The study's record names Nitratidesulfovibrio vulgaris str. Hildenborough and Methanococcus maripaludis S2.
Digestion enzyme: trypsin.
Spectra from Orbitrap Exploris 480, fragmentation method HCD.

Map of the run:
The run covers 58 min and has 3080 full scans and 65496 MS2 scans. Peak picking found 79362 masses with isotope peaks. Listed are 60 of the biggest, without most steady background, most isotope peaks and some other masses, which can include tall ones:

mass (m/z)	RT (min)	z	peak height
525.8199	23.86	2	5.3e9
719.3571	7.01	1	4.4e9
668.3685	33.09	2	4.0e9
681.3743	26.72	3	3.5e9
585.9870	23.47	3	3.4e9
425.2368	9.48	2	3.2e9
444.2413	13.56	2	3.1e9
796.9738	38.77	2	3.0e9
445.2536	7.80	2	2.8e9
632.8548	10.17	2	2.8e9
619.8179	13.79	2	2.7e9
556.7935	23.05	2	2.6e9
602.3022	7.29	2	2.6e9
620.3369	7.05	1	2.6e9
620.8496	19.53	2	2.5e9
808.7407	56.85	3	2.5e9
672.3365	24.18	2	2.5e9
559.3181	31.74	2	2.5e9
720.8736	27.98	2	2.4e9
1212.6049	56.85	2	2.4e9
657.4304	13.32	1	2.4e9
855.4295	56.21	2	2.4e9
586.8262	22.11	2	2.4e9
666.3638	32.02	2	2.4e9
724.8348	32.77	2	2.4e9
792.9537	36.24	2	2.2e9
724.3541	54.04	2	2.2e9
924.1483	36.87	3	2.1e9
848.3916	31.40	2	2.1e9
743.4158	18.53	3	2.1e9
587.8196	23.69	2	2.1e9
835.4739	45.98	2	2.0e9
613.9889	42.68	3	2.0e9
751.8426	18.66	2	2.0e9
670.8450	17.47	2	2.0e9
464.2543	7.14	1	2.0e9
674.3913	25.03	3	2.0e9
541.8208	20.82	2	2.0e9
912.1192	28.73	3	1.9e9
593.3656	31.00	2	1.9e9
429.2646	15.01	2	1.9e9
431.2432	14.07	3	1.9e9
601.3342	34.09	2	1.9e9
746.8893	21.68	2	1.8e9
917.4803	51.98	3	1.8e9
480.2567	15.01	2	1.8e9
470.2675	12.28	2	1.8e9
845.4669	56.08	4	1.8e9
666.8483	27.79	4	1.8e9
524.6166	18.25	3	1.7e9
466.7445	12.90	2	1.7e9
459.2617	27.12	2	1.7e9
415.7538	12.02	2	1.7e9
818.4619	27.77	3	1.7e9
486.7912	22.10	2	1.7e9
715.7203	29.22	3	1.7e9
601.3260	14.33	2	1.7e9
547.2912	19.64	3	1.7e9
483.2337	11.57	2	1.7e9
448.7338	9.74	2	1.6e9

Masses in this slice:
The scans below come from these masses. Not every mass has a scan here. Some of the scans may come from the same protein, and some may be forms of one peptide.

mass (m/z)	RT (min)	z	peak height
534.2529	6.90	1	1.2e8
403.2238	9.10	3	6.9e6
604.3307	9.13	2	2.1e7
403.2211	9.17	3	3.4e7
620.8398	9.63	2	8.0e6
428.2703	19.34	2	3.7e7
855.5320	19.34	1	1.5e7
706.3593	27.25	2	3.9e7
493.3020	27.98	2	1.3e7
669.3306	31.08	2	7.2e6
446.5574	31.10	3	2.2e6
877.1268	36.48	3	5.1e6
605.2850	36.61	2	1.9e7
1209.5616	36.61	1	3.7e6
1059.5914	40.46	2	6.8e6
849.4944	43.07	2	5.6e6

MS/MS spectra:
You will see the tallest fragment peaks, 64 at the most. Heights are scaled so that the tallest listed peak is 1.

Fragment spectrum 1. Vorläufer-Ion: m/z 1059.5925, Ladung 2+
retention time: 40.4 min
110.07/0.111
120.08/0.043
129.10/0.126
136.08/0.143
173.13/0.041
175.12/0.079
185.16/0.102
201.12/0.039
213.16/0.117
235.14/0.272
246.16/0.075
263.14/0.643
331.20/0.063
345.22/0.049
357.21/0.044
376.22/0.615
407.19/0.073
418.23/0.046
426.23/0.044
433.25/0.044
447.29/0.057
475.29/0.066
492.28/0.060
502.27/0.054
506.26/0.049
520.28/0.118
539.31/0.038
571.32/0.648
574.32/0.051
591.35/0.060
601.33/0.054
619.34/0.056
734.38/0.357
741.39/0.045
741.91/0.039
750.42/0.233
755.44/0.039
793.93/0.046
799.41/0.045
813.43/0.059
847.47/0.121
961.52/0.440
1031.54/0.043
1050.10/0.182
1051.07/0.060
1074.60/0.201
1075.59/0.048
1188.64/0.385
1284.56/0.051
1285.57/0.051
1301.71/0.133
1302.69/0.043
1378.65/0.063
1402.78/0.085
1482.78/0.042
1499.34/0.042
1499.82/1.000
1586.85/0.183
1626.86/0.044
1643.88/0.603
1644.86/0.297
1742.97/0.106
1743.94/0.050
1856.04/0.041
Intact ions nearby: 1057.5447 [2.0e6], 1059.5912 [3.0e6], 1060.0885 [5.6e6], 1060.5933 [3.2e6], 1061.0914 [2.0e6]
Annotated peaks: y_13 1499.82, y_5 571.32, b_2 263.14, b_3 376.22, y_15 1643.88, y_8 961.52, y_10 1188.64, y_6 734.38, a_2 235.14, y_13^2 750.42, y_9 1074.60, y_14 1586.85, imm(Y) 136.08, y_11 1301.71, y_7 847.47, VL internal 213.16, y_16 1742.97, VL-28 internal 185.16, y_12 1402.78, y_1 175.12, y_2 246.16, b_4 475.29, precursor-17^2 1051.07, a_6 591.35, y_15-18^2 813.43, a_4 447.29, b_6 619.34, b_6-18 601.33, y_3 345.22, y_14^2 793.93, PTLN internal 426.23, b_15-18 1626.86, LVGS internal 357.21, y_13-17 1482.78, y_17 1856.04, y_13-17^2 741.91
Peptide call: YVLVGSPTLNINLYPEVAR
Confidence: 99%
From: Flavodoxin:Beta-lactamase-like (MMP1162, Q6LY31)

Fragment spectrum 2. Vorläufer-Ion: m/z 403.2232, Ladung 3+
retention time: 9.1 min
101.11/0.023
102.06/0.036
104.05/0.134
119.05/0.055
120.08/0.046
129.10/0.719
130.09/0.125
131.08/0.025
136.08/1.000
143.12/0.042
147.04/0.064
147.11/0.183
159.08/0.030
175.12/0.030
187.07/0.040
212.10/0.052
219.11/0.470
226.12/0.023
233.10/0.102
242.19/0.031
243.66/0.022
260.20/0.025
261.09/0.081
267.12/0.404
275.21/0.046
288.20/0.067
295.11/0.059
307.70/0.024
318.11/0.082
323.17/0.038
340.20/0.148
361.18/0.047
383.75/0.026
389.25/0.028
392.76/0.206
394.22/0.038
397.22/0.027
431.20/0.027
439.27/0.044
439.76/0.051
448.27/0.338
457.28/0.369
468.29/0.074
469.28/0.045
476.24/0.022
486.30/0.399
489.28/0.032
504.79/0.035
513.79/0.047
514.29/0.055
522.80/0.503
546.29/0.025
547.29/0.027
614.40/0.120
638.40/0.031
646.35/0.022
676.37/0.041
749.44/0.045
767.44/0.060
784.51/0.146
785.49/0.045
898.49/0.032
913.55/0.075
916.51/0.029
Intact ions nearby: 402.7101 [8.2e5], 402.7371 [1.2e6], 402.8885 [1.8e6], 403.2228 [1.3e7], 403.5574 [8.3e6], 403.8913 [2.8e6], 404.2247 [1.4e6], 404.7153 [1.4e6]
Annotated peaks: imm(Y) 136.08, y_1-18 129.10, y_9^2 522.80, a_2 267.12, y_4 486.30, y_8^2 457.28, y_8-18^2 448.27, y_7^2 392.76, y_1 147.11, KPN internal 340.20, y_7 784.51, imm(M) 104.05, y_1-17 130.09, y_5 614.40, ME-28 internal 233.10, MEG internal 318.11, ME internal 261.09, y_8 913.55, y_4-18 468.29, b_2 295.11, y_9-17^2 514.29, PN internal 212.10, y_9-18^2 513.79, y_2 275.21, y_4-17 469.28, EG internal 187.07, imm(E) 102.06, LK internal 242.19, EG-28 internal 159.08, y_3 389.25, precursor-18^3 397.22, MEGL internal 431.20, y_5^2 307.70, imm(K) 101.11, y_4^2 243.66
Peptide call: YMEGLKPNKK
Confidence: 99%
From: Flavodoxin:Beta-lactamase-like (MMP1162, Q6LY31)

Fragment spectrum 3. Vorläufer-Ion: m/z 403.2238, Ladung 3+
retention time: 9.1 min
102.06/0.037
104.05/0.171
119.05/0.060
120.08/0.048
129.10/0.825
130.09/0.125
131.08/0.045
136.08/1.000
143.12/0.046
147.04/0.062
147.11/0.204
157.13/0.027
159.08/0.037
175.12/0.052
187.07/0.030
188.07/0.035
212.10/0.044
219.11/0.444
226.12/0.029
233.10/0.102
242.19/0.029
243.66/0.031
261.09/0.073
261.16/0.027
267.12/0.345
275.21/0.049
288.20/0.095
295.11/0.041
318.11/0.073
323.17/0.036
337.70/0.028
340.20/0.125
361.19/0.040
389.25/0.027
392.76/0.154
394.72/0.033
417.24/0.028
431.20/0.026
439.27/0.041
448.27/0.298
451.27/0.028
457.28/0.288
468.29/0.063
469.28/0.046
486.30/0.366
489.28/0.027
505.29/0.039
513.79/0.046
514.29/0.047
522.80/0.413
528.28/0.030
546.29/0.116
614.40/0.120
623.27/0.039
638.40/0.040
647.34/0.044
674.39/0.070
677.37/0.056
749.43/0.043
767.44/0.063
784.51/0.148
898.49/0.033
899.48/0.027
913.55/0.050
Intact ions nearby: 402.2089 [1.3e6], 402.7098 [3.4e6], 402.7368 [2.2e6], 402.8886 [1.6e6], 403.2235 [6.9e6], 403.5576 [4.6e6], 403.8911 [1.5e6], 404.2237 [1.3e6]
The same precursor as scan 2 and at about the same time. The peaks in common include scan 2's y_4, y_4^2, y_5, y_7, y_7^2, y_8, y_8^2 and y_9^2.
Annotated peaks: imm(Y) 136.08, y_1-18 129.10, y_9^2 522.80, y_4 486.30, a_2 267.12, y_8-18^2 448.27, y_8^2 457.28, y_1 147.11, imm(M) 104.05, y_7^2 392.76, y_7 784.51, y_1-17 130.09, KPN internal 340.20, y_5 614.40, ME-28 internal 233.10, ME internal 261.09, MEG internal 318.11, y_4-18 468.29, y_8 913.55, y_2 275.21, y_9-17^2 514.29, y_4-17 469.28, y_9-18^2 513.79, PN internal 212.10, b_2 295.11, EG-28 internal 159.08, imm(E) 102.06, y_4^2 243.66, EG internal 187.07, LK internal 242.19, y_3 389.25, MEGL internal 431.20
Peptide call: YMEGLKPNKK
Confidence: 99%
From: Flavodoxin:Beta-lactamase-like (MMP1162, Q6LY31)

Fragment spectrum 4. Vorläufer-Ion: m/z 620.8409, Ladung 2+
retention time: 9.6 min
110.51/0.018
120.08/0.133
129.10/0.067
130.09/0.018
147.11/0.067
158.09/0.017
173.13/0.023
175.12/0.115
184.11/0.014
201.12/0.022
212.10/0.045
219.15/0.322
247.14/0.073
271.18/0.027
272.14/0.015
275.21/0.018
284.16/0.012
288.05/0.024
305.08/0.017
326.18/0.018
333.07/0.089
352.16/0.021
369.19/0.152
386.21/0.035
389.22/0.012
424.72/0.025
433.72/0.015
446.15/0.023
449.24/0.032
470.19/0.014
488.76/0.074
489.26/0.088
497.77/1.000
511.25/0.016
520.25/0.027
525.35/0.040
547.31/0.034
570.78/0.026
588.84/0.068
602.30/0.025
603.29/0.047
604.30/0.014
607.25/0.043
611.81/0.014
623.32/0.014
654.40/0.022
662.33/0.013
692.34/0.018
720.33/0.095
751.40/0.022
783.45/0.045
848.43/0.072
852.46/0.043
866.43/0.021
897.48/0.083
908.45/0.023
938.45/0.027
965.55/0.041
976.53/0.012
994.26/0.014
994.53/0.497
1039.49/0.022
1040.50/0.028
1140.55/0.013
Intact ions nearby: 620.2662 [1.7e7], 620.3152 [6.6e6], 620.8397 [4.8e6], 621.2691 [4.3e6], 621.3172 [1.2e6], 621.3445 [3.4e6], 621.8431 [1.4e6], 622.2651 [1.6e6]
Annotated peaks: y_8^2 497.77, y_8 994.53, a_2 219.15, imm(F) 120.08, PNEEHL internal 720.33, y_8-17^2 489.26, y_7 897.48, y_8-18^2 488.76, b_2 247.14, y_1-18 129.10, y_1 147.11, PN internal 212.10, y_6 783.45, PNEEH internal 607.25, y_4 525.35, y_9^2 547.31, y_7^2 449.24, y_5 654.40, y_2 275.21, y_1-17 130.09, b_3-18 326.18, PNEE internal 470.19, PN-28 internal 184.11, y_8-18 976.53
Peptide call: FVPNEEHLKK
Confidence: 99%
From: Flavodoxin:Beta-lactamase-like (MMP1162, Q6LY31)

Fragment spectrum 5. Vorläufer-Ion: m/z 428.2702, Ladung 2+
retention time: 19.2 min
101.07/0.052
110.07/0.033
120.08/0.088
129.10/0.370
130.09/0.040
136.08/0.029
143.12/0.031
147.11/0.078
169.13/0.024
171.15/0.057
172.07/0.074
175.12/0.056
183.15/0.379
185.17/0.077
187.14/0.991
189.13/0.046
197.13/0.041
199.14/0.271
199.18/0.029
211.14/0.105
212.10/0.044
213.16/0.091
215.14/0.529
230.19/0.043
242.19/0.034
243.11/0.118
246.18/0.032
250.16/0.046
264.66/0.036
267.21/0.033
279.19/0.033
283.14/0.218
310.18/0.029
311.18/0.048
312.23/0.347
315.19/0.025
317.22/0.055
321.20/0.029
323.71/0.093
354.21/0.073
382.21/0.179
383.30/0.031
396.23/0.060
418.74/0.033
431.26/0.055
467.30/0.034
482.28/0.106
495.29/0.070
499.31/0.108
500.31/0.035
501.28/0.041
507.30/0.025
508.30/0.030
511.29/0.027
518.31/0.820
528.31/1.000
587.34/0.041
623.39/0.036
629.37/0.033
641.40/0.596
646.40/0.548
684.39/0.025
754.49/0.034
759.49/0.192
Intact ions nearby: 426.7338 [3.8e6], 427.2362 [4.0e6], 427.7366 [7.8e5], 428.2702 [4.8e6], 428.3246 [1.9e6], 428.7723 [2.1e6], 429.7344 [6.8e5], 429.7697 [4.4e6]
Annotated peaks: y_5 528.31, a_2 187.14, y_6 641.40, b_2 215.14, y_1-18 129.10, PNA internal 283.14, PNAV internal 382.21, y_1 147.11, IPNA internal 396.23, y_3 317.22, y_4 431.26, b_2-18 197.13, y_1-17 130.09, y_5^2 264.66, y_2 246.18, y_6^2 321.20, y_5-17 511.29
Peptide call: TLIPNAVK
Confidence: 99%
From: Flavodoxin:Beta-lactamase-like (MMP1162, Q6LY31)

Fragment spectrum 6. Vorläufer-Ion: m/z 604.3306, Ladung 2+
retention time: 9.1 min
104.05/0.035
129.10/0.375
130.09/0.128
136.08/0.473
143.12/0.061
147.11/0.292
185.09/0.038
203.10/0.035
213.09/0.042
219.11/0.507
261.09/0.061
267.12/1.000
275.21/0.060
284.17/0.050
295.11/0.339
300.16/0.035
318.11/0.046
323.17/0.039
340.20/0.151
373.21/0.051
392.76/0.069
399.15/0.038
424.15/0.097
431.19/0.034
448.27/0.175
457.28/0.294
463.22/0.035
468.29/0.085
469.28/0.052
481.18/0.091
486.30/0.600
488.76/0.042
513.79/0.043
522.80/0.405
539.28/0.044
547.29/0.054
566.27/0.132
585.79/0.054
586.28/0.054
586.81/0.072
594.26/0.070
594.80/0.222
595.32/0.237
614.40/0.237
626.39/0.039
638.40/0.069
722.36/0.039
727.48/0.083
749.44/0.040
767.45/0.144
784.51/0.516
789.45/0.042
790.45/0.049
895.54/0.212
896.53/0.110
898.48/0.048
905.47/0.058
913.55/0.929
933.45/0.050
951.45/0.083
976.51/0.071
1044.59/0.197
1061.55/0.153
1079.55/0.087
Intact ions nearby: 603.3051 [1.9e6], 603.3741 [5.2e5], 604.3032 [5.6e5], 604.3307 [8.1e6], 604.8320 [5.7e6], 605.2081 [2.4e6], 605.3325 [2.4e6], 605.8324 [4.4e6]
The same neutral mass as scan 2, in a different charge state and at about the same time. Recurring here: that scan's y_2, y_4, y_5, y_7, y_7^2, y_8, y_8^2 and y_9^2.
Annotated peaks: a_2 267.12, y_8 913.55, y_4 486.30, y_7 784.51, imm(Y) 136.08, y_9^2 522.80, y_1-18 129.10, b_2 295.11, y_8^2 457.28, y_1 147.11, precursor-18^2 595.32, y_5 614.40, y_8-18 895.54, y_9 1044.59, y_8-18^2 448.27, b_9 1061.55, KPN internal 340.20, a_5 566.27, y_1-17 130.09, b_3 424.15, b_4 481.18, y_4-18 468.29, y_6 727.48, b_5 594.26, y_7^2 392.76, ME internal 261.09, y_2 275.21, y_4-17 469.28, b_8 933.45, MEG internal 318.11, y_9-18^2 513.79, b_6 722.36, imm(M) 104.05, EGL internal 300.16, MEGL internal 431.19
Peptide call: YMEGLKPNKK
Confidence: 99%
From: Flavodoxin:Beta-lactamase-like (MMP1162, Q6LY31)

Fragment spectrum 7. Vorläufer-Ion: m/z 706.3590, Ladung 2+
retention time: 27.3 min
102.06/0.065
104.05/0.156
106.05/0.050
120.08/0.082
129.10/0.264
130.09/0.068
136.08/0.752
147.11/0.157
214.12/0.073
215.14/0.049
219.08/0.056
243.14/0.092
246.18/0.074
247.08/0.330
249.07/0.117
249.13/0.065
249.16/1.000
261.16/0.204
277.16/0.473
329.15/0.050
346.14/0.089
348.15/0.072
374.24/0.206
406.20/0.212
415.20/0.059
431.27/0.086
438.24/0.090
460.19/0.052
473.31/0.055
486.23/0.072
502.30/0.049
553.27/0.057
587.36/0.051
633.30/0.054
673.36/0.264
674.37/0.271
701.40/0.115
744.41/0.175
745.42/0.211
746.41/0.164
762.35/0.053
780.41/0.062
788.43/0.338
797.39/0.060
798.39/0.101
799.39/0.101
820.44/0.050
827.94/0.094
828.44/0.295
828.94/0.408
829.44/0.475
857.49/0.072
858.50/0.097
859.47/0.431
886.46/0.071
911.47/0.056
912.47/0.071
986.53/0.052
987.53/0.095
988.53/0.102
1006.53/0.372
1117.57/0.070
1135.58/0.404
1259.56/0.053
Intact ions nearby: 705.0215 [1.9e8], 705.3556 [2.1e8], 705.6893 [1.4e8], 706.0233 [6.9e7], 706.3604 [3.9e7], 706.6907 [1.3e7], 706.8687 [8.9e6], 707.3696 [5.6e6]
Annotated peaks: a_2 249.16, imm(Y) 136.08, b_2 277.16, y_8 859.47, y_10 1135.58, y_9 1006.53, y_7 788.43, y_1-18 129.10, b_3 406.20, y_3 374.24, y_2 261.16, y_1 147.11, y_6 701.40, y_9-18 988.53, LE internal 243.14, imm(F) 120.08, NV internal 214.12, y_10-18 1117.57, y_1-17 130.09, imm(E) 102.06, SNNV internal 415.20, b_4 553.27, y_4 473.31, y_5 587.36, LE-28 internal 215.14
Peptide call: YLEFASNNVINK
Confidence: 90%
From: Flavodoxin:Beta-lactamase-like (MMP1162, Q6LY31)
Likely interfering peptide: MDVNPPDKMVELAGNAGQVK (3+), giving y_2 246.18, b_2 247.08, b_3 346.14, y_4 431.27, b_4 460.19, y_7 673.36, y_9 857.49, y_10 986.53

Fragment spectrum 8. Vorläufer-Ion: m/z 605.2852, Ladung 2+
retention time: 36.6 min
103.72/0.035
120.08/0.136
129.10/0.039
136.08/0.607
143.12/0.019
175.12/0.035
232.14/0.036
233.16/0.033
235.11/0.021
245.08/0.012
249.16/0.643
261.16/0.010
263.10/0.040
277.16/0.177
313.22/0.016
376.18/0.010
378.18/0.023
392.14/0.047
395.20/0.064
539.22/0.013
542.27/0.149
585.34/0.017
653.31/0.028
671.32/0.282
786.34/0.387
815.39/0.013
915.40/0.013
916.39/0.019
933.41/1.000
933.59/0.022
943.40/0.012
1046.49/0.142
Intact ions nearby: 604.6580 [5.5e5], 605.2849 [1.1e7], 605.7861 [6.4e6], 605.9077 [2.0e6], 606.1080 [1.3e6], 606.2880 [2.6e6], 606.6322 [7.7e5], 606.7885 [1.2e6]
Annotated peaks: y_7 933.41, a_2 249.16, imm(Y) 136.08, y_6 786.34, y_5 671.32, b_2 277.16, y_4 542.27, y_8 1046.49, imm(F) 120.08, y_3 395.20, FDE internal 392.14, FD internal 263.10, y_2 232.14, y_1 175.12, LF-28 internal 233.16, y_5-18 653.31, y_3-17 378.18, FD-28 internal 235.11, y_7-17 916.39, y_7-18 915.40, DE internal 245.08, LF internal 261.16
Peptide call: YLFDEFYGR
Confidence: 99%
From: Flavodoxin:Beta-lactamase-like (MMP1162, Q6LY31)

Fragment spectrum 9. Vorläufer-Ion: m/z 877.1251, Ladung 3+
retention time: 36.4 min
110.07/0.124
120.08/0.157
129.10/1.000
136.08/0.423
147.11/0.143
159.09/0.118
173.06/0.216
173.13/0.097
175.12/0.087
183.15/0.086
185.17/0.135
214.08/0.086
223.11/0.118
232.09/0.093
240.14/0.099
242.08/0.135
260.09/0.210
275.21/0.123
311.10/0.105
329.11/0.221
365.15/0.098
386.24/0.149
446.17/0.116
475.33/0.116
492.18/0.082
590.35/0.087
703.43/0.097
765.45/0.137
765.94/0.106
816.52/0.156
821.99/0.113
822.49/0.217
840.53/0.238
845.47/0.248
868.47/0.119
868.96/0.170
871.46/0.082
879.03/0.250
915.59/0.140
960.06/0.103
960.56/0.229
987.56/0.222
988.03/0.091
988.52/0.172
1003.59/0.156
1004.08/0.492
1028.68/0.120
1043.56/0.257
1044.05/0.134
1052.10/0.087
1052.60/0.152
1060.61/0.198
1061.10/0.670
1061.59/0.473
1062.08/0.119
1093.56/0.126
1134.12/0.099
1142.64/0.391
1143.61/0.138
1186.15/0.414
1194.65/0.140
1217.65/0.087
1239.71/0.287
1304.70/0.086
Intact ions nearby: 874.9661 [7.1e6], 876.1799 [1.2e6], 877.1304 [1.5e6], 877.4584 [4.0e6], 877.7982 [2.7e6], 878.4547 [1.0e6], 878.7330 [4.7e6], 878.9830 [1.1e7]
Annotated peaks: y_1-18 129.10, imm(Y) 136.08, y_16^2 13C 960.56, b_4-18 329.11, y_14^2 13C 822.49, b_2 173.06, b_3 260.09, y_18^2 1060.61, y_7 816.52, y_17^2 1003.59, y_18-17^2 13C 1052.60, y_1 147.11, y_8 915.59, y_13^2 765.45, b_3-18 242.08, y_2 275.21, y_9 1028.68, y_4 475.33, y_14^2 821.99, y_16^2 960.06, SYN internal 365.15, y_6 703.43, a_3 232.09, y_5 590.35, y_18-17^2 1052.10, precursor-17^3 871.46, b_5-18 492.18
Peptide call: DGSSYNSYLIEDEKIVLIDTVKK
Confidence: 99%
From: Flavodoxin:Beta-lactamase-like (MMP1162, Q6LY31)

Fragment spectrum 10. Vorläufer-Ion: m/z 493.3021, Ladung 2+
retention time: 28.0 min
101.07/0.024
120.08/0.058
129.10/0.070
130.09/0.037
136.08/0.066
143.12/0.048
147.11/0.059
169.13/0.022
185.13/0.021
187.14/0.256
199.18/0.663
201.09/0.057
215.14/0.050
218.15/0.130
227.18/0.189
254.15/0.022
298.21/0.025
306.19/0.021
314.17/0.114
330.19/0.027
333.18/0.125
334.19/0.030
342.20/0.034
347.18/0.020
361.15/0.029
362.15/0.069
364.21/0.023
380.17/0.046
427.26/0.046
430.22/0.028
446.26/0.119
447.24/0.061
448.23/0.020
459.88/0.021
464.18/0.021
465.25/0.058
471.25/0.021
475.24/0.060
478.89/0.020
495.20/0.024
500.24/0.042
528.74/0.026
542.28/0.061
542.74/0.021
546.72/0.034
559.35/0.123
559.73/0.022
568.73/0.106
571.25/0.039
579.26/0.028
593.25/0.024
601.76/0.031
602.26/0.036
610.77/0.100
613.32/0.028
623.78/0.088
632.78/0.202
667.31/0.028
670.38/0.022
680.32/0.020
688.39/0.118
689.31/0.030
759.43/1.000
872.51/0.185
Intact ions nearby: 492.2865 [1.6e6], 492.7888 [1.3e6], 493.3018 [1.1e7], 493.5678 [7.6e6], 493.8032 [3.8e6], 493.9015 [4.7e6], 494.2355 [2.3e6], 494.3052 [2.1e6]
Annotated peaks: y_7 759.43, a_2 199.18, b_2 227.18, y_8 872.51, y_2 218.15, y_3 333.18, y_5 559.35, y_4 446.26, y_6 688.39, IAE internal 314.17, y_1-18 129.10, y_1 147.11, AE internal 201.09, b_4 427.26, y_1-17 130.09, ILD internal 342.20, b_3 298.21, y_6-18 670.38, IA internal 185.13, EILD internal 471.25
Peptide call: IIAEILDAK
Confidence: 99%
From: Flavodoxin:Beta-lactamase-like (MMP1162, Q6LY31)

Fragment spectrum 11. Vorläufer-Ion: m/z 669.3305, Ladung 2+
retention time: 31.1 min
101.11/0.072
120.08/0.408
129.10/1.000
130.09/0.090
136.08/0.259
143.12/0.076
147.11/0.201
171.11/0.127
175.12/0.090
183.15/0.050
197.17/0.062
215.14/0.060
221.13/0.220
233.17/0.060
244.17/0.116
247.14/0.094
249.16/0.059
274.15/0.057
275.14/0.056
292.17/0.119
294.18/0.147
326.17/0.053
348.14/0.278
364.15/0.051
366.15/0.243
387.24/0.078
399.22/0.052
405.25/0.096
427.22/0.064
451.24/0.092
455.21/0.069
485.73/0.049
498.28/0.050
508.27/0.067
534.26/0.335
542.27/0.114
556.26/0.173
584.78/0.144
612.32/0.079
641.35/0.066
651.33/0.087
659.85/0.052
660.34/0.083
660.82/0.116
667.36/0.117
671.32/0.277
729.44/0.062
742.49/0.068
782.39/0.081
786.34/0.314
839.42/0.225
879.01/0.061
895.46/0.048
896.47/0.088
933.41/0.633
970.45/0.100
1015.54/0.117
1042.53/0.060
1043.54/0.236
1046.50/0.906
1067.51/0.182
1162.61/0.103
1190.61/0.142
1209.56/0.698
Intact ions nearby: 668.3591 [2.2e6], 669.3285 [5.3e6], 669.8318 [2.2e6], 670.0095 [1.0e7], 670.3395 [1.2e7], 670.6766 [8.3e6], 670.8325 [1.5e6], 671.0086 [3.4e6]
Against scan 8, this peptide measures about 128.09 Da heavier. Shared peaks include that scan's y_1, y_4, y_5, y_6, y_7 and y_8. Shifted by that mass: that scan's b_2 to 405.25 (b_3 here).
Annotated peaks: y_8 1046.50, y_9 1209.56, y_7 933.41, imm(F) 120.08, y_6 786.34, y_5 671.32, imm(Y) 136.08, b_2 292.17, precursor-17^2 660.82, y_4 542.27, b_3 405.25, y_1 175.12, b_3-18 387.24, a_1 101.11, b_2-18 274.15, b_2-17 275.14
Peptide call: KYLFDEFYGR
Confidence: 99%
From: Flavodoxin:Beta-lactamase-like (MMP1162, Q6LY31)

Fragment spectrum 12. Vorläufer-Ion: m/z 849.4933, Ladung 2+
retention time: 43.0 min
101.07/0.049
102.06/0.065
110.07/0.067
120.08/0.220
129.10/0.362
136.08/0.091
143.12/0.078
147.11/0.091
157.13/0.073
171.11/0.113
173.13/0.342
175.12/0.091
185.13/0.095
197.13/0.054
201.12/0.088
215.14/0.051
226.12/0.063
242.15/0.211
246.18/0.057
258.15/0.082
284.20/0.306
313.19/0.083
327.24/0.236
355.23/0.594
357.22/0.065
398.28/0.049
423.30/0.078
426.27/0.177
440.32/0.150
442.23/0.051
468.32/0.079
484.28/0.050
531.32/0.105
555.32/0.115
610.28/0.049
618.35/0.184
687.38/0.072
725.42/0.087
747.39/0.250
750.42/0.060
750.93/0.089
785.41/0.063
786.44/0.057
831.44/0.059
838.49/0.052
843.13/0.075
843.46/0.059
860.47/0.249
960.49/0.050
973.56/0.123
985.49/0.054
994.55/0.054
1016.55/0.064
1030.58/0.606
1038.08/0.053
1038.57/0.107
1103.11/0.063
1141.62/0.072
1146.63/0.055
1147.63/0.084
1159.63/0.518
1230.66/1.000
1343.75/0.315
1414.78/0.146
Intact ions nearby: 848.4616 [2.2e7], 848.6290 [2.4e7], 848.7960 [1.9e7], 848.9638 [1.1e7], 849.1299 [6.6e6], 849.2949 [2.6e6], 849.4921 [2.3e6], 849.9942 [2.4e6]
Annotated peaks: y_12 1230.66, y_10 1030.58, b_4 355.23, y_11 1159.63, y_1-18 129.10, y_13 1343.75, b_3 284.20, y_7 747.39, y_8 860.47, a_4 327.24, GLA internal 242.15, y_6 618.35, a_5 440.32, y_14 1414.78, y_9 973.56, b_2 171.11, y_5 531.32, LA internal 185.13, y_1 147.11, b_8 725.42, b_5 468.32, a_2 143.12, LA-28 internal 157.13, y_11-18 1141.62, imm(E) 102.06, y_3-18 357.22, y_2 246.18
Peptide call: IGLAIAEGLIESGVEVK
Confidence: 99%
From: Flavodoxin:Beta-lactamase-like (MMP1162, Q6LY31)

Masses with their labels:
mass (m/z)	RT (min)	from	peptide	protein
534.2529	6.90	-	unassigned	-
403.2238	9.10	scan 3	YMEGLKPNKK	Flavodoxin:Beta-lactamase-like (Q6LY31)
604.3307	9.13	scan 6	YMEGLKPNKK	Flavodoxin:Beta-lactamase-like (Q6LY31)
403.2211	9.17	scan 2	YMEGLKPNKK	Flavodoxin:Beta-lactamase-like (Q6LY31)
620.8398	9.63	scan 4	FVPNEEHLKK	Flavodoxin:Beta-lactamase-like (Q6LY31)
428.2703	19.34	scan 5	TLIPNAVK	Flavodoxin:Beta-lactamase-like (Q6LY31)
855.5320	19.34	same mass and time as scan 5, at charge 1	TLIPNAVK	Flavodoxin:Beta-lactamase-like (Q6LY31)
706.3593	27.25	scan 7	YLEFASNNVINK	Flavodoxin:Beta-lactamase-like (Q6LY31)
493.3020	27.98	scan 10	IIAEILDAK	Flavodoxin:Beta-lactamase-like (Q6LY31)
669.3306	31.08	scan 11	KYLFDEFYGR	Flavodoxin:Beta-lactamase-like (Q6LY31)
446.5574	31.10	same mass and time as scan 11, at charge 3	KYLFDEFYGR	Flavodoxin:Beta-lactamase-like (Q6LY31)
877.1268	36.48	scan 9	DGSSYNSYLIEDEKIVLIDTVKK	Flavodoxin:Beta-lactamase-like (Q6LY31)
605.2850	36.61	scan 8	YLFDEFYGR	Flavodoxin:Beta-lactamase-like (Q6LY31)
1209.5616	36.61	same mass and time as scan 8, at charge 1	YLFDEFYGR	Flavodoxin:Beta-lactamase-like (Q6LY31)
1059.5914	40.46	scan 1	YVLVGSPTLNINLYPEVAR	Flavodoxin:Beta-lactamase-like (Q6LY31)
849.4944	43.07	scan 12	IGLAIAEGLIESGVEVK	Flavodoxin:Beta-lactamase-like (Q6LY31)

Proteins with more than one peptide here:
- Scans 1, 2, 3, 4, 5, 6, 7, 8, 9, 10, 11 and 12: 10 peptides of Flavodoxin:Beta-lactamase-like (MMP1162, Q6LY31). These scans cover residues 29-60, 198-205, 234-245, 260-276, 288-315, 319-328 and 367-376 of its 387 residues.